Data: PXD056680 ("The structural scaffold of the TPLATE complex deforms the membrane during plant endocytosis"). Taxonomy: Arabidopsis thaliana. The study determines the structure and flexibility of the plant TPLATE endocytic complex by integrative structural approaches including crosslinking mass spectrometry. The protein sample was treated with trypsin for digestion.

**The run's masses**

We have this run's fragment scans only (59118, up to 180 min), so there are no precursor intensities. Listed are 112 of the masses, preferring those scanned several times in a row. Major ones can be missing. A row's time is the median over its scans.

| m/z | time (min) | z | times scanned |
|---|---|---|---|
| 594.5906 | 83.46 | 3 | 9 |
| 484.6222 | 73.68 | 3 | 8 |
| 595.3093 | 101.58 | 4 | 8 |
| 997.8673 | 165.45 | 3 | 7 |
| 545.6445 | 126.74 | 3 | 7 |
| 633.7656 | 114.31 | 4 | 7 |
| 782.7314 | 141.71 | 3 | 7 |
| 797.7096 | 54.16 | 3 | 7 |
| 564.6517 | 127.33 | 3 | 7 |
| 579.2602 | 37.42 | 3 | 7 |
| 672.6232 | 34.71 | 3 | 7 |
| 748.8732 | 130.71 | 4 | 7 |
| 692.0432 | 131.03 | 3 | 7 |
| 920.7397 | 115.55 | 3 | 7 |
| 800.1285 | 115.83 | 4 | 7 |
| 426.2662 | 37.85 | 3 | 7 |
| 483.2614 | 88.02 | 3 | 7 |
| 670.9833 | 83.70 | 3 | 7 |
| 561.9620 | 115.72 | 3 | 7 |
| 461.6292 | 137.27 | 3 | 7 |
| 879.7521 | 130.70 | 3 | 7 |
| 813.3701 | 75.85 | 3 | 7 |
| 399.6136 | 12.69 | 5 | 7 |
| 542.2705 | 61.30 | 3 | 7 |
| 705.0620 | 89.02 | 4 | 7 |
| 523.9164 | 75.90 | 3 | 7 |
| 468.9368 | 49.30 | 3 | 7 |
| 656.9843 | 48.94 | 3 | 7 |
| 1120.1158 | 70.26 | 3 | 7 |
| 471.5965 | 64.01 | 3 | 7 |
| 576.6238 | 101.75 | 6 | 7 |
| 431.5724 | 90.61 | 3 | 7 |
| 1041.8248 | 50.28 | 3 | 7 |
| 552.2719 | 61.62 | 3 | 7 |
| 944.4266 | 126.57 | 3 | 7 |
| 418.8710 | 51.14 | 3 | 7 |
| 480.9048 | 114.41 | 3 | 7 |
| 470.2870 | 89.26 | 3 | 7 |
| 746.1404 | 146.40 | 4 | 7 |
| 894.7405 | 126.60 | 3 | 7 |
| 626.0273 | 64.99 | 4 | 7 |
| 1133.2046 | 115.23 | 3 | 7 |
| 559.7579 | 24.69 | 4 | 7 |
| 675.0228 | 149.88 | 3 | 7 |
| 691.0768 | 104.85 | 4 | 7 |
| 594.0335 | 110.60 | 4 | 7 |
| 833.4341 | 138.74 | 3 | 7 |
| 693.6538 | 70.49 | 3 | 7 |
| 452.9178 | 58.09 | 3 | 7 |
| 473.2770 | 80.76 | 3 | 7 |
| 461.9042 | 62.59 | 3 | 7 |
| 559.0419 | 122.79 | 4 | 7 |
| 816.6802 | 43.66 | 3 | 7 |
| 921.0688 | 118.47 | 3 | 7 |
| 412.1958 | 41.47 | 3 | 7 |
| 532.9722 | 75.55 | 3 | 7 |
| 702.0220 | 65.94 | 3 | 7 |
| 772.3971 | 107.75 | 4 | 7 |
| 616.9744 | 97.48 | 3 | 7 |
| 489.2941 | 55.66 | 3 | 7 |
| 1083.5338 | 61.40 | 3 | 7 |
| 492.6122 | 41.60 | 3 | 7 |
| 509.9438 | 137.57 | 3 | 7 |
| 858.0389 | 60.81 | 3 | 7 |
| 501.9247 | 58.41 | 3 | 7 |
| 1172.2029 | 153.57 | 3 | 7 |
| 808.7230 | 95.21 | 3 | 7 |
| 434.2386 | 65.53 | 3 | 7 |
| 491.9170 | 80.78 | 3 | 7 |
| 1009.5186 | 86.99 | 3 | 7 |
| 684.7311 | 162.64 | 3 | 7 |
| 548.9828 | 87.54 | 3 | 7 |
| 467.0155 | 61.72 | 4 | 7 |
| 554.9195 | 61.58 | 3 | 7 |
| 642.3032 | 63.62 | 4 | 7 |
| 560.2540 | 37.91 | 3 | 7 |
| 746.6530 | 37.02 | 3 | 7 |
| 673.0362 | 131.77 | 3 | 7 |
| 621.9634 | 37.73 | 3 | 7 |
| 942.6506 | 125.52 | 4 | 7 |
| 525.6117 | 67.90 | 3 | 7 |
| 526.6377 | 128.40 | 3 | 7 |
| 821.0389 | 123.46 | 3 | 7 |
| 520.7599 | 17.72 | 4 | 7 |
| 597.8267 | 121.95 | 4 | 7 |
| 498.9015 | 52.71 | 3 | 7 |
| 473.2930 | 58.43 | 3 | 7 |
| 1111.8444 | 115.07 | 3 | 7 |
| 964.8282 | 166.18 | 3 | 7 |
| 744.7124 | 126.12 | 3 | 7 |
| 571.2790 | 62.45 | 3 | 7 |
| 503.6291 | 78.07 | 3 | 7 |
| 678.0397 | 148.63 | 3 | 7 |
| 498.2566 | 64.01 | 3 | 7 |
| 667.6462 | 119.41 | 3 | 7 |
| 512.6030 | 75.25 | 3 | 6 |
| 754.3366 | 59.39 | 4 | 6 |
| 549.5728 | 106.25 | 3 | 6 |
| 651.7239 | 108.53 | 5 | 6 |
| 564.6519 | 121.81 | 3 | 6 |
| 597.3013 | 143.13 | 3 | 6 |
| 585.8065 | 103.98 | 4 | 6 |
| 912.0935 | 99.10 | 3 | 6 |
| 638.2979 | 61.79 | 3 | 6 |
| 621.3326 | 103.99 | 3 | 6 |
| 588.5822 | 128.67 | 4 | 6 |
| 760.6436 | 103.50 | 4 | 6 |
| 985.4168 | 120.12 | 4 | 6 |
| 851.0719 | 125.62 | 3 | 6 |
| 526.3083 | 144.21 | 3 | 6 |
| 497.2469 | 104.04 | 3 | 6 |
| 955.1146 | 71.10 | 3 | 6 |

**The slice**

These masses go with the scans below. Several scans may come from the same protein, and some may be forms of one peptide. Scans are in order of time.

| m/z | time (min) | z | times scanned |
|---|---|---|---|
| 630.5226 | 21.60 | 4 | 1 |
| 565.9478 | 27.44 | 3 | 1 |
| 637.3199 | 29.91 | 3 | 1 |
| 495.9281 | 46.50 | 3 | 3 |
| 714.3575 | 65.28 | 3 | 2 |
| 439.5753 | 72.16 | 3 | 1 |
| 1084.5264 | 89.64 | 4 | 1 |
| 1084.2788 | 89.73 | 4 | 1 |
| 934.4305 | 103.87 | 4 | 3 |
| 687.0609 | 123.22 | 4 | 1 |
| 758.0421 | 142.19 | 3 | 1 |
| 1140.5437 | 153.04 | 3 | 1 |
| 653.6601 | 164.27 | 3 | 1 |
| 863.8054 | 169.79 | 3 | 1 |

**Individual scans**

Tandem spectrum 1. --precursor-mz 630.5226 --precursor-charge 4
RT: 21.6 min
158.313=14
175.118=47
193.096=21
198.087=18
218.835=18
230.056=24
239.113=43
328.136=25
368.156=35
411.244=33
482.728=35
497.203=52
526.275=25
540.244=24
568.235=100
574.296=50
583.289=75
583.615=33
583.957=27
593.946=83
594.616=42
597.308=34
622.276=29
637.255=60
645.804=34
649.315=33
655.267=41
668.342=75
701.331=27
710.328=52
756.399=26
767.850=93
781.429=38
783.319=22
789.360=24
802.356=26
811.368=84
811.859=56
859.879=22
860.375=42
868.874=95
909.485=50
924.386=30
Peak identities: 175.118 y1; 411.244 y3; 526.275 y4; 597.308 y5; 668.342 y6; 781.429 y7; 909.485 y8; 645.804 y11^2; 710.328 y12^2; 767.850 y13^2; 811.368 y14^2; 868.874 y15^2; 622.276 y16^3; 239.113 b2; 368.156 b3; 497.203 b4; 568.235 b5; 655.267 b6; 328.136 b6^2; 783.319 b7; 701.331 y12-18^2; 802.356 y14-18^2; 859.879 y15-18^2; 924.386 y16-17^2; 637.255 b6-18; 860.375 y15-18^2+i
Possible identities:
* THEEASQDSDEDEHQLAADVHR, 0.99

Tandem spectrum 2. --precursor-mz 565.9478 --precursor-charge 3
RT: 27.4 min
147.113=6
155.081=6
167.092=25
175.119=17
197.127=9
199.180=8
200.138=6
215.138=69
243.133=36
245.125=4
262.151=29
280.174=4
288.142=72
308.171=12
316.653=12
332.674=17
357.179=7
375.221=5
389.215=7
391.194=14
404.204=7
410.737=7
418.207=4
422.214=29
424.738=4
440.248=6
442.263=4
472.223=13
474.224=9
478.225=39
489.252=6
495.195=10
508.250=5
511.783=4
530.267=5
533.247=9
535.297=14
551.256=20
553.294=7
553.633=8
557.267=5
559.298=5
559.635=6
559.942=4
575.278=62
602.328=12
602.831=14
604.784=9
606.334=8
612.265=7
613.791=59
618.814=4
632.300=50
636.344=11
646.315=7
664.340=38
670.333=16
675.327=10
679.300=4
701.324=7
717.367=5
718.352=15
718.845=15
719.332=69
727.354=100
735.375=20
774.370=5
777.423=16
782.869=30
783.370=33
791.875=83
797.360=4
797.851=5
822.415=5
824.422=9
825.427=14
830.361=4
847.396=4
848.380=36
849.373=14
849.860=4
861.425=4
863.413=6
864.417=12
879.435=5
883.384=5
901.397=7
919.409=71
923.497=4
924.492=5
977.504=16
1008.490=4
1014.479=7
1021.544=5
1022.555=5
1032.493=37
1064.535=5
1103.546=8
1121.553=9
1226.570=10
Peak identities: 175.119 y1; 262.151 y2; 391.194 y3; 478.225 y4; 575.278 y5; 288.142 y5^2; 632.300 y6; 316.653 y6^2; 719.332 y7; 848.380 y8; 919.409 y9; 1032.493 y10; 1226.570 y11; 613.791 y11^2; 670.333 y12^2; 727.354 y13^2; 791.875 y14^2; 243.133 b2; 357.179 b3; 664.340 b5; 332.674 b5^2; 777.423 b6; 389.215 b6^2; 424.738 b7^2; 977.504 b8; 489.252 b8^2; 1064.535 b9; 1121.553 b10; 245.125 y2-17; 557.267 y5-18; 701.324 y7-18; 830.361 y8-18; 901.397 y9-18; 1014.479 y10-18; 604.784 y11-18^2; 718.352 y13-18^2; 718.845 y13-17^2; 782.869 y14-18^2; 1103.546 b10-18; 215.138 a2; 636.344 a5; 559.942 parent-18^3; 155.081 int. GP; 280.174 int. IH[Carbamidomethyl]-28; 308.171 int. IH[Carbamidomethyl]; 422.214 int. NIH[Carbamidomethyl]; 508.250 int. H[Carbamidomethyl]IAE; 535.297 int. NIH[Carbamidomethyl]I; 551.256 int. ENIH[Carbamidomethyl]; 783.370 y14-18^2+i
Possible identities:
* LENIH[Carbamidomethyl]IAESGPSESR, 0.90

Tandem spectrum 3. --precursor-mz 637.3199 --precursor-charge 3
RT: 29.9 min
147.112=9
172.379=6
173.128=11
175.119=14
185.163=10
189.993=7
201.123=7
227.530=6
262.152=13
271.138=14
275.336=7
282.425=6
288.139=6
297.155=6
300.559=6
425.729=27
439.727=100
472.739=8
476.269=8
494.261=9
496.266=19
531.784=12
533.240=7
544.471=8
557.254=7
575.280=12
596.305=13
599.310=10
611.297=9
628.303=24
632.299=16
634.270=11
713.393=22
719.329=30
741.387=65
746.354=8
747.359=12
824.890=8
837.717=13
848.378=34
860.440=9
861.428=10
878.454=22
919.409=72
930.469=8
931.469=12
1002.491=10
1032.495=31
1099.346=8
Against scan 2, this peptide measures about 214.12 Da heavier. The peaks in common include scan 2's y2, y5, y5^2, y6, y7, y8, y9 and y10. Shifted by that mass, divided by the ion's charge: scan 2's b5 to 878.454 (b7 here), b5^2 to 439.727 (b7^2 here), b6^2 to 496.266 (b8^2 here), b7^2 to 531.784 (b9^2 here), b8^2 to 596.305 (b10^2 here).
Peak identities: 175.119 y1; 262.152 y2; 575.280 y5; 288.139 y5^2; 632.299 y6; 719.329 y7; 848.378 y8; 919.409 y9; 1032.495 y10; 628.303 b5; 741.387 b6; 878.454 b7; 439.727 b7^2; 496.266 b8^2; 531.784 b9^2; 596.305 b10^2; 824.890 b15^2; 860.440 b7-18; 861.428 b7-17; 713.393 a6
Possible identities:
* DRLENIHIAESGPSESR, 0.99

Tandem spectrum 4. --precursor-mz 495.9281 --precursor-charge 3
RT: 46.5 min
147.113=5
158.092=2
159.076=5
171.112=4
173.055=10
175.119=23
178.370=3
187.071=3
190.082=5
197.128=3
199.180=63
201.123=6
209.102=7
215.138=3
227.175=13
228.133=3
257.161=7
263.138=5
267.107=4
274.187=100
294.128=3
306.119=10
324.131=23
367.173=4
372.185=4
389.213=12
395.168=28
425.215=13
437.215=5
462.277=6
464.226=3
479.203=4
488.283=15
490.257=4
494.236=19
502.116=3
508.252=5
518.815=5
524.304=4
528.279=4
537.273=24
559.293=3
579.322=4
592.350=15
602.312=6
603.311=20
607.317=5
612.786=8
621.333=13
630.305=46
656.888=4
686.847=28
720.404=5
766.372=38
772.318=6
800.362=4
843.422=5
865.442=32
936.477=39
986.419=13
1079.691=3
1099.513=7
Peak identities: 175.119 y1; 274.187 y2; 389.213 y3; 488.283 y4; 603.311 y5; 766.372 y6; 865.442 y7; 936.477 y8; 537.273 y9^2; 630.305 y11^2; 686.847 y12^2; 227.175 b2; 621.333 b6; 720.404 b7; 158.092 y1-17; 257.161 y2-17; 372.185 y3-17; 199.180 a2; 490.257 parent-17^3; 159.076 int. GE-28; 171.112 int. IG; 187.071 int. GE; 209.102 int. HA; 263.138 int. VY; 267.107 int. EH; 306.119 int. GEH-18; 324.131 int. GEH; 395.168 int. GEHA; 437.215 int. IGEH
Possible identities:
* LIGEHAVYDVDVR, 0.99

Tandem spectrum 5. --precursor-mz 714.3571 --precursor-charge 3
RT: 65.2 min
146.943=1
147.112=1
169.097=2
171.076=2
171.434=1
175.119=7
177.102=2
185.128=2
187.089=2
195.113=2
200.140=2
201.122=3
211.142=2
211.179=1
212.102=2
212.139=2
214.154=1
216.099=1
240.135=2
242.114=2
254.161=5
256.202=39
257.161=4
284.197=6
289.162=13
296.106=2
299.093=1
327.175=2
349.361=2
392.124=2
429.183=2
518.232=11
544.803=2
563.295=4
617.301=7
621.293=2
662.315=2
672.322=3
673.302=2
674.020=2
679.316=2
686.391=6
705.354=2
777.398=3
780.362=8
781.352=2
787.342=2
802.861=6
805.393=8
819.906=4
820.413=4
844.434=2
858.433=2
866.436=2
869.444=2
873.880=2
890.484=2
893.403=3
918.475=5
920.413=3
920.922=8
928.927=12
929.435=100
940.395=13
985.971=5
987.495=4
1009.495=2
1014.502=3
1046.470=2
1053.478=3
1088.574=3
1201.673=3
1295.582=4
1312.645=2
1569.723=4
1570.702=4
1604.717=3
Peak identities: 175.119 y1; 289.162 y2; 518.232 y5; 617.301 y6; 780.362 y7; 940.395 y8; 1053.478 y9; 1295.582 y11; 1604.717 y14; 802.861 y14^2; 929.435 y16^2; 985.971 y17^2; 284.197 b2; 1088.574 b9; 544.803 b9^2; 1201.673 b10; 869.444 b15^2; 920.922 y16-17^2; 256.202 a2; 195.113 int. PP; 211.142 int. LP; 254.161 int. PR; 563.295 int. PRPPD
Possible identities:
* [Carbamidomethyl]-ILPRPPDNQLC[Carbamidomethyl]YVGGDNR, 0.65

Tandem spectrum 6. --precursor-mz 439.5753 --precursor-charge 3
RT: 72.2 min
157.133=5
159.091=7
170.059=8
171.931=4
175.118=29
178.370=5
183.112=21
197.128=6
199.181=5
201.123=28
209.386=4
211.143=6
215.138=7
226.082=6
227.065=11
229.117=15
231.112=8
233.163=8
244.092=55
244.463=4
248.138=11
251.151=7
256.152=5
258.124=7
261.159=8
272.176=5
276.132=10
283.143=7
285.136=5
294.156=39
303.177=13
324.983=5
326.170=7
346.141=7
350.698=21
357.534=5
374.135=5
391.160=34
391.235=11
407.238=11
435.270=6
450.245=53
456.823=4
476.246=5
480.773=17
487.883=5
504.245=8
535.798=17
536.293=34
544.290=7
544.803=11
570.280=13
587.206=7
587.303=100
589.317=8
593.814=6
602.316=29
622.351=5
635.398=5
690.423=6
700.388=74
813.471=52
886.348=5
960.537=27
Peak identities: 175.118 y1; 303.177 y2; 450.245 y3; 587.303 y4; 294.156 y4^2; 700.388 y5; 350.698 y5^2; 813.471 y6; 407.238 y6^2; 960.537 y7; 480.773 y7^2; 544.803 y8^2; 602.316 y9^2; 229.117 b2; 504.245 b4; 570.280 y4-17; 536.293 y8-17^2; 201.123 a2; 476.246 a4; 233.163 int. FL-28; 244.092 int. DQ; 248.138 int. QF-28; 251.151 int. IH; 261.159 int. FL; 276.132 int. QF; 285.136 int. HF; 391.160 int. DQF
Possible identities:
* LDQFLIHFQR, 0.99

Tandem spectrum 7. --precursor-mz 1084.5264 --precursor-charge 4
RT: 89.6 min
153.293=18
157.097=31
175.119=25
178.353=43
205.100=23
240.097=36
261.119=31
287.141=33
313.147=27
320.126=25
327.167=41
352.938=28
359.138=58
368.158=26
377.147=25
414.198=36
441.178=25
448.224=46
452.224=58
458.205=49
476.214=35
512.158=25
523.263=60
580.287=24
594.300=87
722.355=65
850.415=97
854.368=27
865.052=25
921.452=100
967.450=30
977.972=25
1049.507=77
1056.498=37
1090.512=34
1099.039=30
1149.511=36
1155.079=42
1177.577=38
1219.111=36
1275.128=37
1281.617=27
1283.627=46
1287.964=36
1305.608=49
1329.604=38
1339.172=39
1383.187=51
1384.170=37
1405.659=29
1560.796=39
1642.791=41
Peak identities: 175.119 y1; 452.224 y4; 523.263 y5; 594.300 y6; 722.355 y7; 850.415 y8; 921.452 y9; 1049.507 y10; 1177.577 y11; 1305.608 y12; 977.972 y17^2; 1155.079 y20^2; 1219.111 y21^2; 320.126 b3; 377.147 b4; 476.214 b5; 1329.604 b12; 359.138 b4-18; 458.205 b5-18; 205.100 a2; 448.224 a5; 157.097 int. GV; 414.198 int. PTNT; 441.178 int. YYN
Possible identities:
* TMSGVPTNTYYNLQAQQQLQLQHQQQQQQAQQAAGGYR as its M+1 isotope, 0.75
* TMSGVPTNTYYNLQAQQ[Deamidated]QLQLQHQQQQQQAQQAAGGYR, 0.05
Either deamidation, or the instrument picked a heavier isotope.

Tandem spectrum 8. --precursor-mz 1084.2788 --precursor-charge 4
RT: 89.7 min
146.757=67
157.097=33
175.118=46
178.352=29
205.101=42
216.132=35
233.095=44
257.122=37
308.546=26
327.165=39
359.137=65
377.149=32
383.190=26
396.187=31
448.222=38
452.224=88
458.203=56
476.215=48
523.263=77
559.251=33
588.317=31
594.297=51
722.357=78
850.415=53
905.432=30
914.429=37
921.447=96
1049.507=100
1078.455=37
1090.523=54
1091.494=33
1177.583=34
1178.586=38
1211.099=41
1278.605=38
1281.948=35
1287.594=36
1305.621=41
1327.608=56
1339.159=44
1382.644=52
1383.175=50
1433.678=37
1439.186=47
Peak identities: 175.118 y1; 452.224 y4; 523.263 y5; 594.297 y6; 722.357 y7; 850.415 y8; 921.447 y9; 1049.507 y10; 1177.583 y11; 1305.621 y12; 1433.678 y13; 233.095 b2; 377.149 b4; 476.215 b5; 905.432 y16-17^2; 359.137 b4-18; 458.203 b5-18; 205.101 a2; 448.222 a5; 157.097 int. GV; 257.122 int. QQ; 1178.586 y11+i
Possible identities:
* TMSGVPTNTYYNLQAQQQLQLQHQQQQQQAQQAAGGYR, 0.90

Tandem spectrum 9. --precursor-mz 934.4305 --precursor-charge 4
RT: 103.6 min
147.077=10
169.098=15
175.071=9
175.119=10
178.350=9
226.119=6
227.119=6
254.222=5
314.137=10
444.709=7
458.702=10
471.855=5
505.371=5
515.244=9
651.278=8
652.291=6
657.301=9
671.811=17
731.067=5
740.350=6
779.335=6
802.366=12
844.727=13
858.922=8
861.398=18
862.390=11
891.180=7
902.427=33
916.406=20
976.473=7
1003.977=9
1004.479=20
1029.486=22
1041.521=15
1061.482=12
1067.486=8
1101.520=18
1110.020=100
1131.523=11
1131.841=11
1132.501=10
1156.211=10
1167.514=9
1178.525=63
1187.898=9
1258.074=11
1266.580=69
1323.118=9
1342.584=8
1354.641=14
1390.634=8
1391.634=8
Peak identities: 175.119 y1; 1178.525 y13; 802.366 y17^2; 858.922 y18^2; 902.427 y19^2; 1004.479 y21^2; 1061.482 y22^2; 1110.020 y23^2; 740.350 y23^3; 1167.514 y24^2; 1266.580 y26^2; 844.727 y26^3; 1323.118 y27^2; 1391.634 y28^2; 1131.523 y33^3; 175.071 b2; 1101.520 y23-17^2; 1258.074 y26-17^2; 147.077 a2; 169.098 int. PA; 226.119 int. PAG; 314.137 int. PTD; 651.278 int. PAGFYD
Possible identities:
* SSPAGFYDQHLPTDPNGFSLGRPN[Deamidated]GGYGGGGEQGPSR, 0.85

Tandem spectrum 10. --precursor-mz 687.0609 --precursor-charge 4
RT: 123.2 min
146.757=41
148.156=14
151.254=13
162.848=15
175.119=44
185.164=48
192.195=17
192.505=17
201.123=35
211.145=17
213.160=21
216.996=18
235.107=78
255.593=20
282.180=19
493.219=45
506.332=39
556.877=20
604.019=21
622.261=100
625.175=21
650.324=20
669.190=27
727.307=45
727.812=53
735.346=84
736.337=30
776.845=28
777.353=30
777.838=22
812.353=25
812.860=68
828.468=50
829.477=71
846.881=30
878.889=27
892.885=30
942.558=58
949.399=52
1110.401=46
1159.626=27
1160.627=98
Peak identities: 175.119 y1; 493.219 y4; 622.261 y5; 735.346 y6; 727.307 b12^2; 776.845 b13^2; 812.353 b14^2; 949.399 b16^2; 727.812 b12^2+i; 777.353 b13^2+i
Possible identities:
* AC[Carbamidomethyl]LDEFTHHNIDVAC[Carbamidomethyl]NLLETC[Carbamidomethyl]GR, 0.90

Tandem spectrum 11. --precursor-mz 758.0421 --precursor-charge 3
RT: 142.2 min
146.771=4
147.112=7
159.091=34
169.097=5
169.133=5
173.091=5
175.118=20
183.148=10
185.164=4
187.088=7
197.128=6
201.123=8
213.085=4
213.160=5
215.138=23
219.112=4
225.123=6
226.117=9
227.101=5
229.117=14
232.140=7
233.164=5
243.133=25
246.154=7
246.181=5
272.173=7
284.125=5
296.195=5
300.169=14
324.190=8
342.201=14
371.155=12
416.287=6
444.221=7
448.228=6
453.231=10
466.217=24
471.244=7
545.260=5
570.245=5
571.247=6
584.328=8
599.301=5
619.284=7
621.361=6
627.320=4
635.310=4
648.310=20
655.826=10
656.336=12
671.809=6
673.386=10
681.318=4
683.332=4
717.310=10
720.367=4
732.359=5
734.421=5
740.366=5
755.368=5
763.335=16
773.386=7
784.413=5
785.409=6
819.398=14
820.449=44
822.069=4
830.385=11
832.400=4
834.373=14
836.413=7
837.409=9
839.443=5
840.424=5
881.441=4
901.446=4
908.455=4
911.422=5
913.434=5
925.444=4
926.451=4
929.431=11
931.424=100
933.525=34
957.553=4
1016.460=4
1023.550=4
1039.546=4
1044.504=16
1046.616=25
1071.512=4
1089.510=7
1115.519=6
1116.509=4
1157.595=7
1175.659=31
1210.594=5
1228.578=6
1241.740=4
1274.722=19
Peak identities: 175.118 y1; 448.228 y3; 648.310 y5; 763.335 y6; 834.373 y7; 931.424 y8; 466.217 y8^2; 1044.504 y9; 1157.595 y10; 300.169 b2; 929.431 b9; 1115.519 b10; 1228.578 b11; 1071.512 y19-17^2; 911.422 b9-18; 1210.594 b11-18; 272.173 a2; 284.125 int. PAD; 444.221 int. WVSA; 159.091 imm. W
Possible identities:
* IWVSAGEEGWLLPADAESWR, 0.99

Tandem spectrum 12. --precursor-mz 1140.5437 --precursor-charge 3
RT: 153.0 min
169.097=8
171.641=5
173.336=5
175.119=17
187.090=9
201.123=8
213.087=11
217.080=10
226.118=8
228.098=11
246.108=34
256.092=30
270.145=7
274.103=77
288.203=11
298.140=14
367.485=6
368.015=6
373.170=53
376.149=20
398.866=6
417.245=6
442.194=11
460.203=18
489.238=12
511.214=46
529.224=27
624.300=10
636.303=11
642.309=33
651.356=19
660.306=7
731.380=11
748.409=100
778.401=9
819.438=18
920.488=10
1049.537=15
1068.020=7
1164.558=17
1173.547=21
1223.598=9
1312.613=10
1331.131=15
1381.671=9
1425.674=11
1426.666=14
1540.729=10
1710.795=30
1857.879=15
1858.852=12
Peak identities: 175.119 y1; 288.203 y2; 417.245 y3; 651.356 y5; 748.409 y6; 819.438 y7; 920.488 y8; 1049.537 y9; 1164.558 y10; 1425.674 y12; 1710.795 y15; 1857.879 y16; 1173.547 y20^2; 1331.131 y23^2; 274.103 b2; 373.170 b3; 460.203 b4; 731.380 y6-17; 256.092 b2-18; 442.194 b4-18; 529.224 b5-18; 642.309 b6-18; 246.108 a2; 169.097 int. AP; 201.123 int. SI; 213.087 int. PD; 217.080 int. SE; 270.145 int. TAP; 376.149 int. PDY; 636.303 int. PDYLF; 1426.666 y12+i
Possible identities:
* [Carbamidomethyl]-SEVSSIVSEVPDYLFGLDNFDETAPPHELR, 0.75

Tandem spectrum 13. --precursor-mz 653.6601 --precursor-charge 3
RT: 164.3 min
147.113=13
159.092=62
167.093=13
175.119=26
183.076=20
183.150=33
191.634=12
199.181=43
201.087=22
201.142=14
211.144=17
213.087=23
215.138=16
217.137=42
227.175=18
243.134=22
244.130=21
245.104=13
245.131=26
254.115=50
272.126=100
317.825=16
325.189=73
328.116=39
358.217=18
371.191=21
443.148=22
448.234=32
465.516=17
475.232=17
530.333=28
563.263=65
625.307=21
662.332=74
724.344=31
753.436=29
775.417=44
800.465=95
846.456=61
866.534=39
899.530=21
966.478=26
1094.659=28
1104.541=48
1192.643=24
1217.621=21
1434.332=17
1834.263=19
Peak identities: 175.119 y1; 448.234 y3; 563.263 y4; 662.332 y5; 775.417 y6; 846.456 y7; 1104.541 y9; 1217.621 y10; 201.087 b2; 272.126 b3; 371.191 b4; 183.076 b2-18; 254.115 b3-18; 724.344 b7-18; 966.478 b9-18; 244.130 a3; 215.138 int. LE-28; 243.134 int. LE; 159.092 imm. W
Possible identities:
* [Acetyl]-GTAVGQWLEEALVDLC[Carbamidomethyl]R, 0.99

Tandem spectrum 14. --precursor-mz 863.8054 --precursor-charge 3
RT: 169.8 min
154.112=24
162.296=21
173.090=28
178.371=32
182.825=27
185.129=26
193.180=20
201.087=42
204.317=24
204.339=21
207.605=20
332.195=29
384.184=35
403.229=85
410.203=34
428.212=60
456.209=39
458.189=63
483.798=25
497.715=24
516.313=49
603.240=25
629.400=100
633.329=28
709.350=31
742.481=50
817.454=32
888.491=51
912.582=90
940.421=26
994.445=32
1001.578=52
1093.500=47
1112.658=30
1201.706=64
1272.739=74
Peak identities: 332.195 y3; 403.229 y4; 516.313 y5; 629.400 y6; 742.481 y7; 912.582 y9; 1112.658 y11; 201.087 b2; 458.189 b4; 994.445 b8; 1093.500 b9; 483.798 y10-17^2; 173.090 a2; 185.129 int. IA
Possible identities:
* AEE[Carbamidomethyl]AFFNQVIALSEAGLLLLANAK, 0.35

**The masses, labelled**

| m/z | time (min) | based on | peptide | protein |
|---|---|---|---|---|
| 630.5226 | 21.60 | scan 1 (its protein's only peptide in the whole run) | THEEASQDSDEDEHQLAADVHR | HOS1 (rests on one peptide) |
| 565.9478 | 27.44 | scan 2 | LENIH[Carbamidomethyl]IAESGPSESR | F15D2.28 |
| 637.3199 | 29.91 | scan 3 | DRLENIHIAESGPSESR | F15D2.28 |
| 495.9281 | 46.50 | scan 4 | LIGEHAVYDVDVR | VCS |
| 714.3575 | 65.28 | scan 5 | [Carbamidomethyl]-ILPRPPDNQLC[Carbamidomethyl]YVGGDNR (uncertain) | AT4g05150/C17L7_70 (Q940N7), if the peptide is right |
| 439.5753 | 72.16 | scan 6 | LDQFLIHFQR | UPF2 |
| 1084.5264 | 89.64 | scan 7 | TMSGVPTNTYYNLQAQQQLQLQHQQQQQQAQQAAGGYR as its M+1 isotope (uncertain) | F15D2.28, if the peptide is right |
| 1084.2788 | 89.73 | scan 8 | TMSGVPTNTYYNLQAQQQLQLQHQQQQQQAQQAAGGYR | F15D2.28 |
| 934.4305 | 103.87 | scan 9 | SSPAGFYDQHLPTDPNGFSLGRPN[Deamidated]GGYGGGGEQGPSR | hypothetical protein (A0A178VYF7) |
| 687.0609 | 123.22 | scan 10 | AC[Carbamidomethyl]LDEFTHHNIDVAC[Carbamidomethyl]NLLETC[Carbamidomethyl]GR | UPF2 |
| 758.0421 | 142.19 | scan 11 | IWVSAGEEGWLLPADAESWR | VCS |
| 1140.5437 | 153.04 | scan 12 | [Carbamidomethyl]-SEVSSIVSEVPDYLFGLDNFDETAPPHELR (uncertain) | AT4g05150/C17L7_70 (Q940N7), if the peptide is right |
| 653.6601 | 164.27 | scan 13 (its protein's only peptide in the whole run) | [Acetyl]-GTAVGQWLEEALVDLC[Carbamidomethyl]R | F1P2.160 (rests on one peptide) |
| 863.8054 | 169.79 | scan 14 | AEE[Carbamidomethyl]AFFNQVIALSEAGLLLLANAK (only a guess) | VCS, if the peptide is right |

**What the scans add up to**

- Scans 2, 3 and 8: 3 peptides of Uncharacterized protein F15D2.28 (F15D2.28, Q9C7R4). These scans cover residues 304-320 and 765-802 of its 858 residues. Scan 7 may belong here too.
- Scans 4 and 11: 2 peptides of Enhancer of mRNA-decapping protein 4 (VCS, Q9LTT8). These scans cover residues 163-175 and 432-451 of its 1344 residues. Scan 14 may belong here too.
- Scans 6 and 10: 2 peptides of Regulator of nonsense transcripts UPF2 (UPF2, F4IUX6). These scans cover residues 588-610 and 837-846 of its 1181 residues.